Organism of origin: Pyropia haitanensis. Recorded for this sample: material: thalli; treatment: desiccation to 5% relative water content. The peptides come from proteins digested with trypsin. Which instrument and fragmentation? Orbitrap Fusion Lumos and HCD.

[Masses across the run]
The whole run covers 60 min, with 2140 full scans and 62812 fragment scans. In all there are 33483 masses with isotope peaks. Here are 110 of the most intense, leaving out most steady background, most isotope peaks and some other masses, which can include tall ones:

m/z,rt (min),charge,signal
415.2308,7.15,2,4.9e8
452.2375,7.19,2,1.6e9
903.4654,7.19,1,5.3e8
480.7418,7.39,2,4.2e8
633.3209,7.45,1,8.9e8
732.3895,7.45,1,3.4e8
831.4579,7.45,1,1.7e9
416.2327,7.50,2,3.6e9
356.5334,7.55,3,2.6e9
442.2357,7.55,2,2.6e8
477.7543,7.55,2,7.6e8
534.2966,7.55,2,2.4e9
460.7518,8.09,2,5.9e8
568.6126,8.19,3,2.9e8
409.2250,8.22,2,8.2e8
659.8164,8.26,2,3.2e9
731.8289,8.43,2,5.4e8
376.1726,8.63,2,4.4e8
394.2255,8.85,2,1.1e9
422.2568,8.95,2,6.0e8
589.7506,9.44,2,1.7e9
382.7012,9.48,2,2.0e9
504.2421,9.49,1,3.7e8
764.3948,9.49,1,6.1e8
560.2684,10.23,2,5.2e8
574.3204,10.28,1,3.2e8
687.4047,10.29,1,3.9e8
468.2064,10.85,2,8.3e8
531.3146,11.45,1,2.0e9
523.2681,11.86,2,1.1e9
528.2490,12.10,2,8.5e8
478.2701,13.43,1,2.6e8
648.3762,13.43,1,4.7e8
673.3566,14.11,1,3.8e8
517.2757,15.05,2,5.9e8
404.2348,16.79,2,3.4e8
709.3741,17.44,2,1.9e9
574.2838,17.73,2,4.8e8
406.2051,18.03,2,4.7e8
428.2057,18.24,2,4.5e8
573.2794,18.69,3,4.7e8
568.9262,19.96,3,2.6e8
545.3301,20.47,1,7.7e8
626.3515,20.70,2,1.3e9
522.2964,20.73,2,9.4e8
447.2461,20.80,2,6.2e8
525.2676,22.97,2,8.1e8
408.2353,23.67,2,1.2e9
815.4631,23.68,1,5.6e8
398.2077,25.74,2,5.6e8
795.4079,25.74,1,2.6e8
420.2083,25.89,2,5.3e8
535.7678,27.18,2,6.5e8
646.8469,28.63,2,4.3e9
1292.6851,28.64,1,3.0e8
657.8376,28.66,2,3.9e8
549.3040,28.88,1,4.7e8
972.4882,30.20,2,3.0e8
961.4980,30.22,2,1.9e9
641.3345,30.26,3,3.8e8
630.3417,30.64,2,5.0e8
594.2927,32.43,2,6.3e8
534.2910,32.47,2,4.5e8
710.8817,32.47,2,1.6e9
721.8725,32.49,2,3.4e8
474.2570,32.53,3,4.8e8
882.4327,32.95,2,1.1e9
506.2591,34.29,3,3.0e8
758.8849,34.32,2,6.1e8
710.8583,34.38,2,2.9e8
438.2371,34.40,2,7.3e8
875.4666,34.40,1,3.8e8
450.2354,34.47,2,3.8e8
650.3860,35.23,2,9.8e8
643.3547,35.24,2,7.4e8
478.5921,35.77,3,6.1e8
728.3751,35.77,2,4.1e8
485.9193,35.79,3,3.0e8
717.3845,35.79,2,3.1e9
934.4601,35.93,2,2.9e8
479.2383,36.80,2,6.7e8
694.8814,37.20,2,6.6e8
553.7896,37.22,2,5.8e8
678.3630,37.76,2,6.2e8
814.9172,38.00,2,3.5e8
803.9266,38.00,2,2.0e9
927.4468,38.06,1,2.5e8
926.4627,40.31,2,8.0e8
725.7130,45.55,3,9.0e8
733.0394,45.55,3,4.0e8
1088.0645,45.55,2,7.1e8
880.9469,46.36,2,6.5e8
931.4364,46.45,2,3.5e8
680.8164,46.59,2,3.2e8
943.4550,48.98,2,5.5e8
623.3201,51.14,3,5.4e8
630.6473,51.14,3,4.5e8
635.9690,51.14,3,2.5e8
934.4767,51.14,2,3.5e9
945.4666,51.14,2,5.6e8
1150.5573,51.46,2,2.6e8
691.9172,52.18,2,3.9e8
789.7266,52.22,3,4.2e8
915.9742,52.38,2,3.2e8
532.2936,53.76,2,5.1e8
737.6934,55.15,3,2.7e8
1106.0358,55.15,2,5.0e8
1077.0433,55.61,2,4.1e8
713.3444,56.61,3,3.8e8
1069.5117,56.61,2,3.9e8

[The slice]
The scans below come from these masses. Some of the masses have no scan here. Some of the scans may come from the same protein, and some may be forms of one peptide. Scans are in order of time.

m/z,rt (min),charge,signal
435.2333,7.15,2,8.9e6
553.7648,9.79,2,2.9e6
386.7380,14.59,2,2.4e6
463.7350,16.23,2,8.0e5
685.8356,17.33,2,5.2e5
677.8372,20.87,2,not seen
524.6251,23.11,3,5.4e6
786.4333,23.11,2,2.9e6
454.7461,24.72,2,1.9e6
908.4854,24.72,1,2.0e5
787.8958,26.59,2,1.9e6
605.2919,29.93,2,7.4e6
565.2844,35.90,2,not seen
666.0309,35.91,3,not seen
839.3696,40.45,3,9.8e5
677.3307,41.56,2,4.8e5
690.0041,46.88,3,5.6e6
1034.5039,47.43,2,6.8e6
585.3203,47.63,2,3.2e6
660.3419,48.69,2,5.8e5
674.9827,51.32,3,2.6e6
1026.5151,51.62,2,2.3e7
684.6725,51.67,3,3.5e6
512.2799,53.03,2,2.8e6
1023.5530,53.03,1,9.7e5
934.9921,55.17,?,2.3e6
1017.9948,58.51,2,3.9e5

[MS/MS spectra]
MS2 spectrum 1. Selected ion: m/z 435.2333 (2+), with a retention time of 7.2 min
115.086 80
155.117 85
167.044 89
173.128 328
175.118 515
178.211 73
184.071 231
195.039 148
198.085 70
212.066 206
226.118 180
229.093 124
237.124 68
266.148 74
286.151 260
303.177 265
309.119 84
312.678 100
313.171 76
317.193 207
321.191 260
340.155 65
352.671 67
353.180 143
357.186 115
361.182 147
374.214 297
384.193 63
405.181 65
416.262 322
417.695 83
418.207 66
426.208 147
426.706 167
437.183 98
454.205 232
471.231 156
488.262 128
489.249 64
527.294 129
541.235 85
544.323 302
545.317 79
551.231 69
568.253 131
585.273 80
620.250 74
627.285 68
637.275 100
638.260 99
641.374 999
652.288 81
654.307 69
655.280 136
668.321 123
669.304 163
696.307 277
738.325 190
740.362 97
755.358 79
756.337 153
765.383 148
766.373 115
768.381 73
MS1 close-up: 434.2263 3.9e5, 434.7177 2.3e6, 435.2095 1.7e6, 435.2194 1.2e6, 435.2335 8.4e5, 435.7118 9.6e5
Fragment annotation: 175.118 (y1 +R), 317.193 (y3 +AA), 416.262 (y4 +V), 544.323 (y5 +Q), 641.374 (y6 +P), 321.191 (y6++), 229.093 (b2 +NN), 454.205 (b4 +PQ), 527.294 (y5-NH3), 312.678 (y6-NH3++), 212.066 (b2-NH3), 309.119 (b3-NH3), 437.183 (b4-NH3), 426.208 (a4)
Suggested sequence: NNPQVAAR [0.99]
From: Uncharacterized protein (I4F81_002967, A0ACC3BR16, Pyropia yezoensis)

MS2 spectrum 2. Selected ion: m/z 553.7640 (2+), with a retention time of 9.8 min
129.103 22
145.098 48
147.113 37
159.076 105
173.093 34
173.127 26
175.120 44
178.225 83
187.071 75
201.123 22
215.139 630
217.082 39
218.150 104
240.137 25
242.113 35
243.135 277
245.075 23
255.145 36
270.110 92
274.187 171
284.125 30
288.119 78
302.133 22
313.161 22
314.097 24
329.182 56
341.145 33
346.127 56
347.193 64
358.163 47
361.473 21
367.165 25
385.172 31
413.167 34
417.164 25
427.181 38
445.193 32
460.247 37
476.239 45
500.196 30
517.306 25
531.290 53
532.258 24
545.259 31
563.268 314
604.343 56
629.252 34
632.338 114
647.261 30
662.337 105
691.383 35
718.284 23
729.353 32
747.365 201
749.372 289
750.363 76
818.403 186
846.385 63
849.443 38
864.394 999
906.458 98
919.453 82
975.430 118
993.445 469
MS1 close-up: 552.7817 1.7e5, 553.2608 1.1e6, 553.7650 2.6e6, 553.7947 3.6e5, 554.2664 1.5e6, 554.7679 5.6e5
Fragment annotation: 147.113 (y1 +K), 218.150 (y2 +A), 347.193 (y3 +E), 476.239 (y4 +E), 563.268 (y5 +S), 662.337 (y6 +V), 749.372 (y7 +S), 864.394 (y8 +D), 993.445 (y9 +E), 243.135 (b2 +LE), 358.163 (b3 +D), 445.193 (b4 +S), 129.103 (y1-H2O), 201.123 (y2-NH3), 329.182 (y3-H2O), 846.385 (y8-H2O), 975.430 (y9-H2O), 427.181 (b4-H2O), 215.139 (a2), 545.259 (p-NH3++), 217.082 (internal SE), 245.075 (internal ED), 284.125 (internal DSV-H2O), 302.133 (internal DSV), 346.127 (internal SEE), 417.164 (internal SEEA)
Suggested sequence: LEDSVSEEAK [0.99]
From: Uncharacterized protein (I4F81_002438, A0ACC3BPD0, Pyropia yezoensis)

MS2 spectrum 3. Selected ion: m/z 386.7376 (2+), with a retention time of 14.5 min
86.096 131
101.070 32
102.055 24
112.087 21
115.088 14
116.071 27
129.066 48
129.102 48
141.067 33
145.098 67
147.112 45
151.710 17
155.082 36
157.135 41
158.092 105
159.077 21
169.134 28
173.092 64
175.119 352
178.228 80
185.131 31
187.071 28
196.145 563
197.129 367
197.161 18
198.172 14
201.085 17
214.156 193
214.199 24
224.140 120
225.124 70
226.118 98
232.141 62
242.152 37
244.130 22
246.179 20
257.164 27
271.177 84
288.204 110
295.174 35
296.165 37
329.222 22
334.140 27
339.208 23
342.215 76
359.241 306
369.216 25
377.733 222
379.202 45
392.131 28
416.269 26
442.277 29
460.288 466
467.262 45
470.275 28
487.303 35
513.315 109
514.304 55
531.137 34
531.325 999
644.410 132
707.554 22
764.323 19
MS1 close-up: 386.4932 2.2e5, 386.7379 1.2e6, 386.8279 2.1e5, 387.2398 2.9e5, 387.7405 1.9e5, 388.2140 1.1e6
Fragment annotation: 175.119 (y1 +R), 288.204 (y2 +L), 359.241 (y3 +A), 460.288 (y4 +T), 531.325 (y5 +A), 644.410 (y6 +L), 242.152 (b2 +QL), 158.092 (y1-NH3), 271.177 (y2-NH3), 342.215 (y3-NH3), 442.277 (y4-H2O), 513.315 (y5-H2O), 514.304 (y5-NH3), 257.164 (y5-H2O++), 224.140 (b2-H2O), 225.124 (b2-NH3), 295.174 (b3-H2O), 467.262 (b5-H2O), 101.070 (a1), 214.156 (a2), 377.733 (p-H2O++), 145.098 (internal AT-CO), 155.082 (internal AT-H2O), 157.135 (internal LA-CO), 173.092 (internal AT), 185.131 (internal LA), 226.118 (internal ATA-H2O), 244.130 (internal ATA), 86.096 (imm. L/I), 112.087 (imm. R-NH3)
Suggested sequence: QLATALR [0.99]
From: Uncharacterized protein (I4F81_002967, A0ACC3BR16, Pyropia yezoensis)

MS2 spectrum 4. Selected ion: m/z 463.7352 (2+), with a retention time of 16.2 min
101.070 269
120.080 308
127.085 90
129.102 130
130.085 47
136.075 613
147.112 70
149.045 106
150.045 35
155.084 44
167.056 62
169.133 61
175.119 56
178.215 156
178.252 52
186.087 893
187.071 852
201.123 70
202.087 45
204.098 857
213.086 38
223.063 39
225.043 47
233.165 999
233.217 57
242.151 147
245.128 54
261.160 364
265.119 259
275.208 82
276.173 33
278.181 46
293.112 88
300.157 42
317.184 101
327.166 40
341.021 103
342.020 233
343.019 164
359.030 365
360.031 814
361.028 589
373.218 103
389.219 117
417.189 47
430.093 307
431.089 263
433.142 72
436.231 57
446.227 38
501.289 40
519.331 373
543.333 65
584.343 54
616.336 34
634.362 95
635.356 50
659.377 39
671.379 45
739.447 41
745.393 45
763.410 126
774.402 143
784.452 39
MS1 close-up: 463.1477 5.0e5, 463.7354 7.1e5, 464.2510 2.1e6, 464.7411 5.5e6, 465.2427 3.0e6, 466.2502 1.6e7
Fragment annotation: 147.112 (y1 +K), 275.208 (y2 +K), 519.331 (y4 +PF), 634.362 (y5 +D), 763.410 (y6 +E), 293.112 (b2 +YE), 129.102 (y1-H2O), 130.085 (y1-NH3), 616.336 (y5-H2O), 745.393 (y6-H2O), 265.119 (a2), 120.080 (imm. F), 136.075 (imm. Y)
Suggested sequence: YEDPFKK [0.70]
From: Uncharacterized protein (I4F81_002967, A0ACC3BR16, Pyropia yezoensis), if the peptide is right

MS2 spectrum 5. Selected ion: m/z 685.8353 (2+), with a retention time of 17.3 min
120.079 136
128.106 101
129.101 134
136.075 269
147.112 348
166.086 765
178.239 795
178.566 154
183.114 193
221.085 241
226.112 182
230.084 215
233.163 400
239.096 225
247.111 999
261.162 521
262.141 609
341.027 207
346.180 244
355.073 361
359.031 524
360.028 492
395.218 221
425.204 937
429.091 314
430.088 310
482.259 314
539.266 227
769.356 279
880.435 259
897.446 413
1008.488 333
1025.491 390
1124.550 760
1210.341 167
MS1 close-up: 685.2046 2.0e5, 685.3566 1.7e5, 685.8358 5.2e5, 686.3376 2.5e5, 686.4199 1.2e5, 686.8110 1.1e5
Fragment annotation: 147.112 (y1 +K), 482.259 (y4 +SFT), 897.446 (y8), 1025.491 (y9 +Q), 1124.550 (y10 +V), 247.111 (b2 +VM[Oxidation]), 346.180 (b3 +V), 129.101 (y1-H2O), 183.114 (b2-CH4SO), 120.079 (imm. F)
Suggested sequence: VM[Oxidation]VQQSAESFTK [0.90]
From: Uncharacterized protein (I4F81_002438, A0ACC3BPD0, Pyropia yezoensis)

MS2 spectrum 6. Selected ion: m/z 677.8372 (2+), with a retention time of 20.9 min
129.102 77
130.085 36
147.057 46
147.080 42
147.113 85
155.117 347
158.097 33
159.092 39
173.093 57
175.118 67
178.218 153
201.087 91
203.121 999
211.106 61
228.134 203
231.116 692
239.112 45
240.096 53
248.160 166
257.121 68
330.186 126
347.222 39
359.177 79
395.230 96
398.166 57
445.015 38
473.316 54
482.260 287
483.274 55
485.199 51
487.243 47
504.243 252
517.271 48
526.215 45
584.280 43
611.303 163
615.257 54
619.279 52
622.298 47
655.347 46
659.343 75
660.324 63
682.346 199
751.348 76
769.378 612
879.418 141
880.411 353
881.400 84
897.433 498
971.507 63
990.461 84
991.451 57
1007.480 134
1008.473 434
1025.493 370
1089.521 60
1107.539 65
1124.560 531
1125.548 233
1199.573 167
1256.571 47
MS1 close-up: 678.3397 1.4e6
Compared with scan 5, this peptide measures about 16.00 Da lighter. The peaks in common include scan 5's y1, y4, y8, y9 and y10. Shifted by that mass: scan 5's b2 to 231.116, b3 to 330.186.
Fragment annotation: 147.113 (y1 +K), 248.160 (y2 +T), 395.230 (y3 +F), 482.260 (y4 +S), 611.303 (y5 +E), 682.346 (y6 +A), 769.378 (y7 +S), 897.433 (y8 +Q), 1025.493 (y9 +Q), 1124.560 (y10 +V), 231.116 (b2 +VM), 330.186 (b3 +V), 129.102 (y1-H2O), 130.085 (y1-NH3), 879.418 (y8-H2O), 880.411 (y8-NH3), 1007.480 (y9-H2O), 1008.473 (y9-NH3), 504.243 (y9-H2O++), 1107.539 (y10-NH3), 1089.521 (b10-H2O), 203.121 (a2), 173.093 (internal AE-CO), 201.087 (internal AE), 228.134 (internal VQ), 359.177 (internal MVQ)
Suggested sequence: VMVQQSAESFTK [0.99]
From: Uncharacterized protein (I4F81_002438, A0ACC3BPD0, Pyropia yezoensis)

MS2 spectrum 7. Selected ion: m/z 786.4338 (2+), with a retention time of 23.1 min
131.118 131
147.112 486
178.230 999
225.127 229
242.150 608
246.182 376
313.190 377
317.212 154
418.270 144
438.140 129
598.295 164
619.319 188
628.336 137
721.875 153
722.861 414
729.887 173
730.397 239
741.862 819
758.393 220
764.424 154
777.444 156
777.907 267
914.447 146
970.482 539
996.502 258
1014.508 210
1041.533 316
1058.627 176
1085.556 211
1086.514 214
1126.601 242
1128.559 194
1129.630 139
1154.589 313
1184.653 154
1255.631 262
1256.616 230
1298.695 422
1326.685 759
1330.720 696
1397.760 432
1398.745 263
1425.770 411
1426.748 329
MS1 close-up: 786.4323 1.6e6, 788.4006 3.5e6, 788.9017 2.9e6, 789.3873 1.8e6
Fragment annotation: 147.112 (y1 +K), 246.182 (y2 +V), 418.270 (y4 +TA), 1330.720 (y13), 729.887 (y14++ +Q), 242.150 (b2 +IQ), 313.190 (b3 +A), 758.393 (b7), 970.482 (b9 +PD), 1041.533 (b10 +A), 1154.589 (b11 +L), 1255.631 (b12 +T), 628.336 (b12++), 1326.685 (b13 +A), 1425.770 (b14 +V), 225.127 (b2-NH3), 619.319 (b12-H2O++), 1126.601 (a11), 1298.695 (a13), 1397.760 (a14), 777.907 (p-NH3++)
Suggested sequence: IQAMASRPDALTAVK [0.99]
From: Uncharacterized protein (I4F81_002967, A0ACC3BR16, Pyropia yezoensis)

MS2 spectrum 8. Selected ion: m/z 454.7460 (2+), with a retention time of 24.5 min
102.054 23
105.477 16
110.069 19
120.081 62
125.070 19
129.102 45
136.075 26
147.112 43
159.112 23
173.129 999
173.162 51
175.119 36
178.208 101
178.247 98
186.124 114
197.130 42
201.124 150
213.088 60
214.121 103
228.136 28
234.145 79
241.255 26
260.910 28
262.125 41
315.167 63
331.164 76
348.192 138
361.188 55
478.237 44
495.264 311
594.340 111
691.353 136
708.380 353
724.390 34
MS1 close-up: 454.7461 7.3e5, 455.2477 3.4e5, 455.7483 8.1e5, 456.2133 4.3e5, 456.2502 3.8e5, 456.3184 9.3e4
Fragment annotation: 147.112 (y1 +K), 234.145 (y2 +S), 348.192 (y3 +N), 495.264 (y4 +F), 708.380 (y6 +NV), 201.124 (b2 +SL), 315.167 (b3 +N), 129.102 (y1-H2O), 331.164 (y3-NH3), 478.237 (y4-NH3), 691.353 (y6-NH3), 173.129 (a2), 186.124 (internal NV-CO), 214.121 (internal NV), 228.136 (internal LN), 361.188 (internal NVF), 120.081 (imm. F)
Suggested sequence: SLNVFNSK [0.99]
From: Uncharacterized protein (I4F81_002967, A0ACC3BR16, Pyropia yezoensis)

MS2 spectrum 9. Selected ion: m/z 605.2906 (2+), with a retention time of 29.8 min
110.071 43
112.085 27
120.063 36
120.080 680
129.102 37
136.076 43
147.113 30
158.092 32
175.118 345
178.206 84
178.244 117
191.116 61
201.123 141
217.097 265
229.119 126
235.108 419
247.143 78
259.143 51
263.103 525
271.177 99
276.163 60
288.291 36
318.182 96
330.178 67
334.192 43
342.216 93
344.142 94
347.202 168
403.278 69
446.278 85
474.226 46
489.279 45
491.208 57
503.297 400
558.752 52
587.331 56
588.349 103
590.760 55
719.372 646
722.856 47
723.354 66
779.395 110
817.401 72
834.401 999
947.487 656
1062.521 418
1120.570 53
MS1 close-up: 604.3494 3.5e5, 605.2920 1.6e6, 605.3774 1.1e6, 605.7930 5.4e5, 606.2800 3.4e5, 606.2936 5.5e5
Fragment annotation: 175.118 (y1 +R), 276.163 (y2 +T), 347.202 (y3 +A), 446.278 (y4 +V), 503.297 (y5 +G), 719.372 (y7 +DT), 834.401 (y8 +D), 947.487 (y9 +L), 1062.521 (y10 +D), 263.103 (b2 +FD), 491.208 (b4 +LD), 158.092 (y1-NH3), 259.143 (y2-NH3), 330.178 (y3-NH3), 235.108 (a2), 201.123 (internal DL-CO), 229.119 (internal DL), 120.080 (imm. F)
Suggested sequence: FDLDDTGVATR [0.99]
From: Uncharacterized protein (I4F81_002967, A0ACC3BR16, Pyropia yezoensis)

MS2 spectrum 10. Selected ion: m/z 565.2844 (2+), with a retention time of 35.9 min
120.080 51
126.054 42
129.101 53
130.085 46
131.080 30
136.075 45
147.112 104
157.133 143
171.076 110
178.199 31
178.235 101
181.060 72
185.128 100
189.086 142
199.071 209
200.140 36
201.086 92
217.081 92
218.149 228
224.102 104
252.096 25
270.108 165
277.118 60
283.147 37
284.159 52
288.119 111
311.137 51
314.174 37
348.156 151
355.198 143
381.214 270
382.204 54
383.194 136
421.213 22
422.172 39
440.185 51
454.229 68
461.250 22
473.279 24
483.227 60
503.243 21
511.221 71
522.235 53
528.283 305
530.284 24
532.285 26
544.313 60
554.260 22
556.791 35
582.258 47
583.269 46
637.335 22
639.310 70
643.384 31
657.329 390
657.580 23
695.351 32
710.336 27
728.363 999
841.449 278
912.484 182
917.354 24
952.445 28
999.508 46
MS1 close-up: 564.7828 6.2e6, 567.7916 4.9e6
Fragment annotation: 147.112 (y1 +K), 218.149 (y2 +A), 381.214 (y3 +Y), 528.283 (y4 +F), 657.329 (y5 +E), 999.508 (y9), 201.086 (b2 +EA), 129.101 (y1-H2O), 130.085 (y1-NH3), 200.140 (y2-H2O), 639.310 (y5-H2O), 454.229 (b5-H2O), 583.269 (b6-H2O), 511.221 (internal EFYA), 120.080 (imm. F), 136.075 (imm. Y)
Suggested sequence: EAALSEFYAK picked at isotope +1 [0.98]
From: Uncharacterized protein (I4F81_002967, A0ACC3BR16, Pyropia yezoensis)

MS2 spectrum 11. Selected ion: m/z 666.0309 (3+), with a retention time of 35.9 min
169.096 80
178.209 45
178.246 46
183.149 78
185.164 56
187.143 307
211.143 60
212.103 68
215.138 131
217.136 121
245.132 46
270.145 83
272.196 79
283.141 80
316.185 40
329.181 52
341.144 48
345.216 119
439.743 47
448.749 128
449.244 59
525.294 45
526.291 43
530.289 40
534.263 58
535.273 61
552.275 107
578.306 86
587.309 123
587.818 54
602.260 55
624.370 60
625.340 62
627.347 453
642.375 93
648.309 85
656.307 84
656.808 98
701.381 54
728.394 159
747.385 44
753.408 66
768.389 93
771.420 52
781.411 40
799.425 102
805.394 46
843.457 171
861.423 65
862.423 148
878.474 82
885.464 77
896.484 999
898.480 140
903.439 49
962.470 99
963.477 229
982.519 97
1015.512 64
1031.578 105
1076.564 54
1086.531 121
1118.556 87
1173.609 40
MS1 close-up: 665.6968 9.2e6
Fragment annotation: 345.216 (y3 +PTK), 530.289 (y5 +GQ), 627.347 (y6 +P), 728.394 (y7 +T), 799.425 (y8 +A), 896.484 (y9 +P), 448.749 (y9++), 215.138 (b2 +TL), 316.185 (b3 +T), 642.375 (b6 +LNV), 771.420 (b7 +E), 781.411 (y8-H2O), 878.474 (y9-H2O), 439.743 (y9-H2O++), 525.294 (b5-H2O), 526.291 (b5-NH3), 624.370 (b6-H2O), 753.408 (b7-H2O), 982.519 (b9-H2O), 187.143 (a2), 169.096 (internal PA), 270.145 (internal PAT), 283.141 (internal PGQ), 329.181 (internal TLN), 552.275 (internal PATPGQ)
Suggested sequence: TLTLNVEQTVPATPGQPTK picked at isotope +1 [0.99]
From: Uncharacterized protein (I4F81_002967, A0ACC3BR16, Pyropia yezoensis)

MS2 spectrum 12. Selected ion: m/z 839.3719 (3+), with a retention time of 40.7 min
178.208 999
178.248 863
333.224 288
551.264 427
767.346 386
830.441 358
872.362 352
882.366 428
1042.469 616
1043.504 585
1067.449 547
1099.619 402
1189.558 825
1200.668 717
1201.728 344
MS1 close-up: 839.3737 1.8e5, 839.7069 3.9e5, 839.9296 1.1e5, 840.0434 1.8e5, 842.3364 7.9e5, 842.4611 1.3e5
Fragment annotation: 551.264 (y4), 767.346 (y6 +TD), 882.366 (y7 +D), 1067.449 (y9 +AN), 872.362 (b8), 1042.469 (b10 +VA), 1189.558 (b11 +F)
Suggested sequence: EGGVDRQ[Deamidated]EVAFLM[Oxidation]ANDTDDFNR [0.70]
From: Uncharacterized protein (I4F81_002967, A0ACC3BR16, Pyropia yezoensis), if the peptide is right

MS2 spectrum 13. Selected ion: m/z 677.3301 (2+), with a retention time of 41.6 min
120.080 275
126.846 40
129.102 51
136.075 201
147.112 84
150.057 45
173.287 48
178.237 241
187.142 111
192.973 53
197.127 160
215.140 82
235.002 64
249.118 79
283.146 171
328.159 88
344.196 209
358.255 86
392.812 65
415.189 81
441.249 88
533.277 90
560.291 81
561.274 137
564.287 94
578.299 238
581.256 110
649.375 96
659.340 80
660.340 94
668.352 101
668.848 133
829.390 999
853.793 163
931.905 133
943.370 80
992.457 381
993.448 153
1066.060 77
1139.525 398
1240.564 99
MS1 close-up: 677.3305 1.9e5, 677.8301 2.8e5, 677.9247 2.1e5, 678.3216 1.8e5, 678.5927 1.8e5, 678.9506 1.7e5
Fragment annotation: 150.057 (y1 +M), 829.390 (y7), 992.457 (y8 +Y), 1139.525 (y9 +F), 1240.564 (y10 +T), 215.140 (b2 +IT), 197.127 (b2-H2O), 344.196 (b3-H2O), 187.142 (a2), 120.080 (imm. F), 136.075 (imm. Y)
Suggested sequence: ITFYPDRPDVM [0.99]
From: Uncharacterized protein (I4F81_002967, A0ACC3BR16, Pyropia yezoensis)

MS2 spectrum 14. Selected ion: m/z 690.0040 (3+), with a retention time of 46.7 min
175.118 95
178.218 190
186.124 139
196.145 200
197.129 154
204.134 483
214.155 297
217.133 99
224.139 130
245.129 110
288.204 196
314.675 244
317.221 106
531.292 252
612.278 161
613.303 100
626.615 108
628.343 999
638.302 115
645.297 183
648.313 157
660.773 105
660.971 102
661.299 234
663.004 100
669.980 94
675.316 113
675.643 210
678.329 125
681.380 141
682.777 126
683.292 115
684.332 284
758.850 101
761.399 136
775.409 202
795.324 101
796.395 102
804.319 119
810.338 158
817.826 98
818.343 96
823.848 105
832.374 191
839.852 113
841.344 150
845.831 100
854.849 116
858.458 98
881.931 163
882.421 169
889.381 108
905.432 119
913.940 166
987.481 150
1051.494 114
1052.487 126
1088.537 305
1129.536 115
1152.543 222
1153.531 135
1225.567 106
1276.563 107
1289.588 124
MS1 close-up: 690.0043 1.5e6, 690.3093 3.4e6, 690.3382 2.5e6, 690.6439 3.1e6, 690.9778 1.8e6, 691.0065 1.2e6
Fragment annotation: 175.118 (y1 +R), 288.204 (y2 +L), 531.292 (y5 +GGE), 628.343 (y6 +P), 314.675 (y6++), 775.409 (y7 +F), 1051.494 (y9 +EM[Oxidation]), 1152.543 (y10 +T), 1289.588 (y11 +H), 645.297 (y11++), 758.850 (y13++ +NL), 913.940 (y15++ +YF), 905.432 (y8-NH3), 1088.537 (y10-CH4SO), 613.303 (y11-CH4SO++), 881.931 (y15-CH4SO++), 224.139 (b2-H2O), 648.313 (b5-H2O), 761.399 (b6-H2O), 1129.536 (b9-NH3), 1276.563 (b10-NH3), 638.302 (b10-H2O++), 214.155 (a2), 684.332 (p-NH3+++), 217.133 (internal FP-CO), 245.129 (internal FP)
Suggested sequence: QLYFNLHTEM[Oxidation]FPGGELR [0.99]
From: Uncharacterized protein (I4F81_000505, A0ACC3BJH0, Pyropia yezoensis)

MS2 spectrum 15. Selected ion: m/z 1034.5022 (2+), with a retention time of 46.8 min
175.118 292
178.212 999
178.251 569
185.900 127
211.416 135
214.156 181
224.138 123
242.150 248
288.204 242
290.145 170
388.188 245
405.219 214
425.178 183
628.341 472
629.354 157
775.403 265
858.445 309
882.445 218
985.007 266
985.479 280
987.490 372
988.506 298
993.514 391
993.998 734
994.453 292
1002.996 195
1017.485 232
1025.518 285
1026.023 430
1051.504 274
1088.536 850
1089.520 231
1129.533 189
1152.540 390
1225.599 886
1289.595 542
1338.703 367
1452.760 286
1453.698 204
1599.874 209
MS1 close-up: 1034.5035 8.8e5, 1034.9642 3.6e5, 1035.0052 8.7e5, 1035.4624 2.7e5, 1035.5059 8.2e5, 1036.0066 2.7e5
The same neutral mass as scan 14, in a different charge state and at about the same time. Shared peaks include scan 14's y1, y2, y6, y7, y10 and y11.
Fragment annotation: 175.118 (y1 +R), 288.204 (y2 +L), 628.341 (y6), 775.403 (y7 +F), 1152.540 (y10 +TEM[Oxidation]), 1289.595 (y11 +H), 242.150 (b2 +QL), 405.219 (b3 +Y), 858.445 (y8-CH4SO), 987.490 (y9-CH4SO), 1088.536 (y10-CH4SO), 1225.599 (y11-CH4SO), 224.138 (b2-H2O), 388.188 (b3-NH3), 1129.533 (b9-NH3), 214.156 (a2)
Suggested sequence: QLYFNLHTEM[Oxidation]FPGGELR [0.99]
From: Uncharacterized protein (I4F81_000505, A0ACC3BJH0, Pyropia yezoensis)

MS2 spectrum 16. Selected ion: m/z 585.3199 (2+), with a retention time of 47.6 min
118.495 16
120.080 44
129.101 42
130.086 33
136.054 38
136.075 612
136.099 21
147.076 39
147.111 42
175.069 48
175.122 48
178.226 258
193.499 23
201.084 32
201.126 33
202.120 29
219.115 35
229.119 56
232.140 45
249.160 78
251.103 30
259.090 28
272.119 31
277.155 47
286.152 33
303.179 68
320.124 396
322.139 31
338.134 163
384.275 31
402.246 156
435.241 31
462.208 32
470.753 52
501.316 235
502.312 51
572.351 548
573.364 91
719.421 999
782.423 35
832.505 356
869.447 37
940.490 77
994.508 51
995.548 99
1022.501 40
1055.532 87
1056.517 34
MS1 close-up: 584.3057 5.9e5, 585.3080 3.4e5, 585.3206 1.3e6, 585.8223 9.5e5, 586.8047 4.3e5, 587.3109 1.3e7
Fragment annotation: 175.122 (y1 +R), 232.140 (y2 +G), 303.179 (y3 +A), 402.246 (y4 +V), 501.316 (y5 +V), 572.351 (y6 +A), 719.421 (y7 +F), 832.505 (y8 +L), 175.069 (b2 +SS), 338.134 (b3 +Y), 286.152 (y3-NH3), 320.124 (b3-H2O), 147.076 (a2), 219.115 (internal FA), 249.160 (internal YL-CO), 251.103 (internal SY), 277.155 (internal YL), 120.080 (imm. F), 136.075 (imm. Y)
Suggested sequence: SSYLFAVVAGR [0.99]
From: Uncharacterized protein (I4F81_002967, A0ACC3BR16, Pyropia yezoensis)

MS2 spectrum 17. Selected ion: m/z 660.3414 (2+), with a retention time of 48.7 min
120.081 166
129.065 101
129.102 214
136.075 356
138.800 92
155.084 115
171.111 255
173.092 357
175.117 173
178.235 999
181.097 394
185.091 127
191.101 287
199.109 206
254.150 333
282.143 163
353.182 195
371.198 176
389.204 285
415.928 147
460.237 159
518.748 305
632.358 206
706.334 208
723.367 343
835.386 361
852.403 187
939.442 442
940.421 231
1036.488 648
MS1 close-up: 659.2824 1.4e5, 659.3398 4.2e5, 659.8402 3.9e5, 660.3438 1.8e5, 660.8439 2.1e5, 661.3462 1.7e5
Fragment annotation: 175.117 (y1 +R), 723.367 (y6), 852.403 (y7 +E), 939.442 (y8 +S), 1036.488 (y9 +P), 518.748 (y9++), 171.111 (b2 +LG), 706.334 (y6-NH3), 353.182 (y6-H2O++), 835.386 (y7-NH3), 120.081 (imm. F)
Suggested sequence: LGLPSEGAFWSR [0.95]
From: Uncharacterized protein (I4F81_001567, A0ACC3BM29, Pyropia yezoensis)

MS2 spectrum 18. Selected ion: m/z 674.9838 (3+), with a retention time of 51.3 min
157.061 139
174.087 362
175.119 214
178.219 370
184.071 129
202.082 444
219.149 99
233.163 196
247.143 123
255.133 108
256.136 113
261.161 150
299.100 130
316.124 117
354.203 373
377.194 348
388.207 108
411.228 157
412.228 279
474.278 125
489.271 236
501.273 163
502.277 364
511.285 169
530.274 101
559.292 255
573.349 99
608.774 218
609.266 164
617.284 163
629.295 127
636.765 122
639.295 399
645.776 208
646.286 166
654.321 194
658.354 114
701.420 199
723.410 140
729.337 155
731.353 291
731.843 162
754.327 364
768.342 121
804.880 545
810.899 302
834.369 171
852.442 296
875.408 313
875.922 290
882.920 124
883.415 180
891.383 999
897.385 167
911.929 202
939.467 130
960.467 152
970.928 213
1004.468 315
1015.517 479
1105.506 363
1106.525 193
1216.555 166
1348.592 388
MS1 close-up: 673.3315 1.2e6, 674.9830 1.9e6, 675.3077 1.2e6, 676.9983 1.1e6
Fragment annotation: 175.119 (y1 +R), 377.194 (y3 +MA), 639.295 (y5 +FD), 754.327 (y6 +D), 891.383 (y7 +H), 1004.468 (y8 +I), 1105.506 (y9 +T), 617.284 (y10++ +Q), 1348.592 (y11 +D), 731.353 (y12++ +L), 804.880 (y13++ +F), 882.920 (y15++ +GV), 202.082 (b2 +NS), 316.124 (b4 +GG), 1216.555 (y10-NH3), 608.774 (y10-NH3++), 184.071 (b2-H2O), 299.100 (b4-NH3), 174.087 (a2), 219.149 (internal VF-CO), 233.163 (internal FL-CO), 247.143 (internal VF), 261.161 (internal FL), 883.415 (y15++ isotope)
Suggested sequence: NSGGVFLDQTIHDFDMAR [0.99]
From: Uncharacterized protein (I4F81_002438, A0ACC3BPD0, Pyropia yezoensis)

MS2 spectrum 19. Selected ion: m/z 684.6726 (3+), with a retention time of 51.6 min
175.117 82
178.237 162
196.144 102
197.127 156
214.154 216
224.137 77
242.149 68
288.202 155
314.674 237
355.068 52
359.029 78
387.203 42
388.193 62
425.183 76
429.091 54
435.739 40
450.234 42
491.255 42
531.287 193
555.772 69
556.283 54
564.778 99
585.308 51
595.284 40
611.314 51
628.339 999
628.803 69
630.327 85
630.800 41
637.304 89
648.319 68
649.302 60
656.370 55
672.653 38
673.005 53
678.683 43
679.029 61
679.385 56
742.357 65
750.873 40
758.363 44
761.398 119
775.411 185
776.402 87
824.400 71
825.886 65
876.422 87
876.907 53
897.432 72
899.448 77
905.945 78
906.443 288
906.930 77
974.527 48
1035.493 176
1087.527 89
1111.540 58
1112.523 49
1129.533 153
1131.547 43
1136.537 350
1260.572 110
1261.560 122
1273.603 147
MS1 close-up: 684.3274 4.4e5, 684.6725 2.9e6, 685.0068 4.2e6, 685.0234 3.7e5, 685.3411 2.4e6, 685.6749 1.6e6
Relative to scan 15, the neutral mass is about 15.99 Da lighter. Recurring here: that scan's b2, y1, y2, y6 and y7. Moved by the same mass: scan 15's y10 to 1136.537, y11 to 1273.603.
Fragment annotation: 175.117 (y1 +R), 288.202 (y2 +L), 531.287 (y5 +GGE), 628.339 (y6 +P), 314.674 (y6++), 775.411 (y7 +F), 906.443 (y8 +M), 1035.493 (y9 +E), 1136.537 (y10 +T), 1273.603 (y11 +H), 637.304 (y11++), 750.873 (y13++ +NL), 824.400 (y14++ +F), 905.945 (y15++ +Y), 242.149 (b2 +QL), 611.314 (y6-NH3), 742.357 (y13-NH3++), 897.432 (y15-NH3++), 224.137 (b2-H2O), 387.203 (b3-H2O), 648.319 (b5-H2O), 649.302 (b5-NH3), 761.398 (b6-H2O), 899.448 (b7-NH3), 1129.533 (b9-NH3), 564.778 (b9-H2O++), 1260.572 (b10-NH3), 214.154 (a2), 425.183 (internal YFN)
Suggested sequence: QLYFNLHTEMFPGGELR [0.99]
From: Uncharacterized protein (I4F81_000505, A0ACC3BJH0, Pyropia yezoensis)

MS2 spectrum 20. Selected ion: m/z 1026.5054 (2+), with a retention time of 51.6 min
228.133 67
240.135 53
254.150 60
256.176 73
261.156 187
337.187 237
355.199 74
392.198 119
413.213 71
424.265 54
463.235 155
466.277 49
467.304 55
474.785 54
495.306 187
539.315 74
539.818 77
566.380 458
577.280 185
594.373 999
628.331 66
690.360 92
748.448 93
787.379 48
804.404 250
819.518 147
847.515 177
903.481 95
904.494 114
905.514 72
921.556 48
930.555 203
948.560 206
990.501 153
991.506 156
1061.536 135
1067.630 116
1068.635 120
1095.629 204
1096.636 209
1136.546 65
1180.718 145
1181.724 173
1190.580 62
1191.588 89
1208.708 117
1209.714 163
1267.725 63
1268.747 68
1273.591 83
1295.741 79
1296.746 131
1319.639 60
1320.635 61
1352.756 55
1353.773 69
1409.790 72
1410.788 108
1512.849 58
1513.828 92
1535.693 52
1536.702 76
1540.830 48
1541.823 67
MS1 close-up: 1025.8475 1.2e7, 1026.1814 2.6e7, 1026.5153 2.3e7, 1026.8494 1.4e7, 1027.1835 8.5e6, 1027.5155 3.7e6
The same neutral mass as scan 19, in a different charge state and at about the same time. Recurring here: scan 19's y6, y10 and y11.
Fragment annotation: 628.331 (y6), 1136.546 (y10), 1273.591 (y11 +H)
Suggested sequence: QLYFNLHTEMFPGGELR [0.60]
From: Uncharacterized protein (I4F81_000505, A0ACC3BJH0, Pyropia yezoensis), if the peptide is right

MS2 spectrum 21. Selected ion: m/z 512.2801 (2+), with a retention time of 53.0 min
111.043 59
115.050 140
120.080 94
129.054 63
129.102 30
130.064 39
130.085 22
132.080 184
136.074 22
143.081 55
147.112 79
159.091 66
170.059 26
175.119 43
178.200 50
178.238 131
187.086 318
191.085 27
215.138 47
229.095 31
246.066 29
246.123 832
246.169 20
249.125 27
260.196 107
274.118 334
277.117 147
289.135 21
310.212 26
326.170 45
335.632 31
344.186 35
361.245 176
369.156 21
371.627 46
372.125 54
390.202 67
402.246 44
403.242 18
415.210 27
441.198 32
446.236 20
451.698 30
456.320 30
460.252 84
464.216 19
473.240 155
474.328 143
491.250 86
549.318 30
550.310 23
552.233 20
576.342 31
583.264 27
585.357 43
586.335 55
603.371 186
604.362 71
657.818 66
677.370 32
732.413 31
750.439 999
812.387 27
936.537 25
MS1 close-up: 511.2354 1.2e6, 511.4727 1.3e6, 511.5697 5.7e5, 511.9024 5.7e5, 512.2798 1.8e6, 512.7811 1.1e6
Fragment annotation: 147.112 (y1 +K), 260.196 (y2 +L), 361.245 (y3 +T), 474.328 (y4 +L), 603.371 (y5 +E), 750.439 (y6 +F), 274.118 (b2 +SW), 129.102 (y1-H2O), 130.085 (y1-NH3), 456.320 (y4-H2O), 585.357 (y5-H2O), 460.252 (y7-NH3++), 246.123 (a2), 215.138 (internal LT), 249.125 (internal FE-CO), 277.117 (internal FE), 390.202 (internal FEL), 491.250 (internal FELT), 120.080 (imm. F), 159.091 (imm. W)
Suggested sequence: SWFELTLK [0.99]
From: Uncharacterized protein (I4F81_002967, A0ACC3BR16, Pyropia yezoensis)

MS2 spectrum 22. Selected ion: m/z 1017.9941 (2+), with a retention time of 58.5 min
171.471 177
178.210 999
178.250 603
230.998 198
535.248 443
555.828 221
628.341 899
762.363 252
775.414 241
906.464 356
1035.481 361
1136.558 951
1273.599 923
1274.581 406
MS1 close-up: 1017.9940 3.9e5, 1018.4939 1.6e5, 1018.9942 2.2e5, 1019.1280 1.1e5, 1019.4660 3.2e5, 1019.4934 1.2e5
Compared with scan 19, the neutral mass is about 17.02 Da lighter. The peaks in common include that scan's y6, y7, y8, y9, y10 and y11.
Fragment annotation: 628.341 (y6), 775.414 (y7 +F), 906.464 (y8 +M), 1035.481 (y9 +E), 1136.558 (y10 +T), 1273.599 (y11 +H), 535.248 (b4)
Suggested sequence: [Gln->pyro-Glu]-QLYFNLHTEMFPGGELR [0.90]
From: Uncharacterized protein (I4F81_000505, A0ACC3BJH0, Pyropia yezoensis)

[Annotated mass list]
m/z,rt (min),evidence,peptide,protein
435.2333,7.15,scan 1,NNPQVAAR,Uncharacterized protein (A0ACC3BR16)
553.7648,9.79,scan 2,LEDSVSEEAK,Uncharacterized protein (A0ACC3BPD0)
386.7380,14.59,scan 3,QLATALR,Uncharacterized protein (A0ACC3BR16)
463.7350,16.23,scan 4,YEDPFKK (uncertain),"Uncharacterized protein (A0ACC3BR16), if the peptide is right"
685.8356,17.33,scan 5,VM[Oxidation]VQQSAESFTK,Uncharacterized protein (A0ACC3BPD0)
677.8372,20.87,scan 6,VMVQQSAESFTK,Uncharacterized protein (A0ACC3BPD0)
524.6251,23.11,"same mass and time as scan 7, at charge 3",IQAMASRPDALTAVK,Uncharacterized protein (A0ACC3BR16)
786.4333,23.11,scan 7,IQAMASRPDALTAVK,Uncharacterized protein (A0ACC3BR16)
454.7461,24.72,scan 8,SLNVFNSK,Uncharacterized protein (A0ACC3BR16)
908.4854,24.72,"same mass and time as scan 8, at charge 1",SLNVFNSK,Uncharacterized protein (A0ACC3BR16)
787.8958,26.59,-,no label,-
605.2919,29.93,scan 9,FDLDDTGVATR,Uncharacterized protein (A0ACC3BR16)
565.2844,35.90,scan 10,EAALSEFYAK picked at isotope +1,Uncharacterized protein (A0ACC3BR16)
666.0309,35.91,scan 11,TLTLNVEQTVPATPGQPTK picked at isotope +1,Uncharacterized protein (A0ACC3BR16)
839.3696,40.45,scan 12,EGGVDRQ[Deamidated]EVAFLM[Oxidation]ANDTDDFNR (uncertain),"Uncharacterized protein (A0ACC3BR16), if the peptide is right"
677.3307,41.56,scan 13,ITFYPDRPDVM,Uncharacterized protein (A0ACC3BR16)
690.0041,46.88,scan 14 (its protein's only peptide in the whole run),QLYFNLHTEM[Oxidation]FPGGELR,Uncharacterized protein (A0ACC3BJH0) (rests on one peptide)
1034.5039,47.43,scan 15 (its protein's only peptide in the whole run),QLYFNLHTEM[Oxidation]FPGGELR,Uncharacterized protein (A0ACC3BJH0) (rests on one peptide)
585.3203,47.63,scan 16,SSYLFAVVAGR,Uncharacterized protein (A0ACC3BR16)
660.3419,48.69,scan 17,LGLPSEGAFWSR,Uncharacterized protein (A0ACC3BM29)
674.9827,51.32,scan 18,NSGGVFLDQTIHDFDMAR,Uncharacterized protein (A0ACC3BPD0)
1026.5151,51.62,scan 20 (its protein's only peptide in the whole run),QLYFNLHTEMFPGGELR (uncertain),"Uncharacterized protein (A0ACC3BJH0), if the peptide is right (rests on one peptide)"
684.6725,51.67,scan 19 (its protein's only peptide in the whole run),QLYFNLHTEMFPGGELR,Uncharacterized protein (A0ACC3BJH0) (rests on one peptide)
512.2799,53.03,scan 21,SWFELTLK,Uncharacterized protein (A0ACC3BR16)
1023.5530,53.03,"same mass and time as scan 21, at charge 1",SWFELTLK,Uncharacterized protein (A0ACC3BR16)
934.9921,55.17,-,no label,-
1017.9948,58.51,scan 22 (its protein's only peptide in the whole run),[Gln->pyro-Glu]-QLYFNLHTEMFPGGELR,Uncharacterized protein (A0ACC3BJH0) (rests on one peptide)

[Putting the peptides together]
- Scans 1, 3, 7, 8, 9, 10, 11, 13, 16 and 21: 10 peptides of Uncharacterized protein (I4F81_002967, A0ACC3BR16, Pyropia yezoensis). These scans cover residues 112-122, 225-235, 280-290, 364-371, 409-416, 563-581, 757-763, 843-852, 866-880 and 933-940 of its 986 residues. Scans 4 and 12 may belong here too.
- Scans 2, 5, 6 and 18: 3 peptides of Uncharacterized protein (I4F81_002438, A0ACC3BPD0, Pyropia yezoensis). These scans cover residues 39-50, 58-67 and 231-248 of its 404 residues.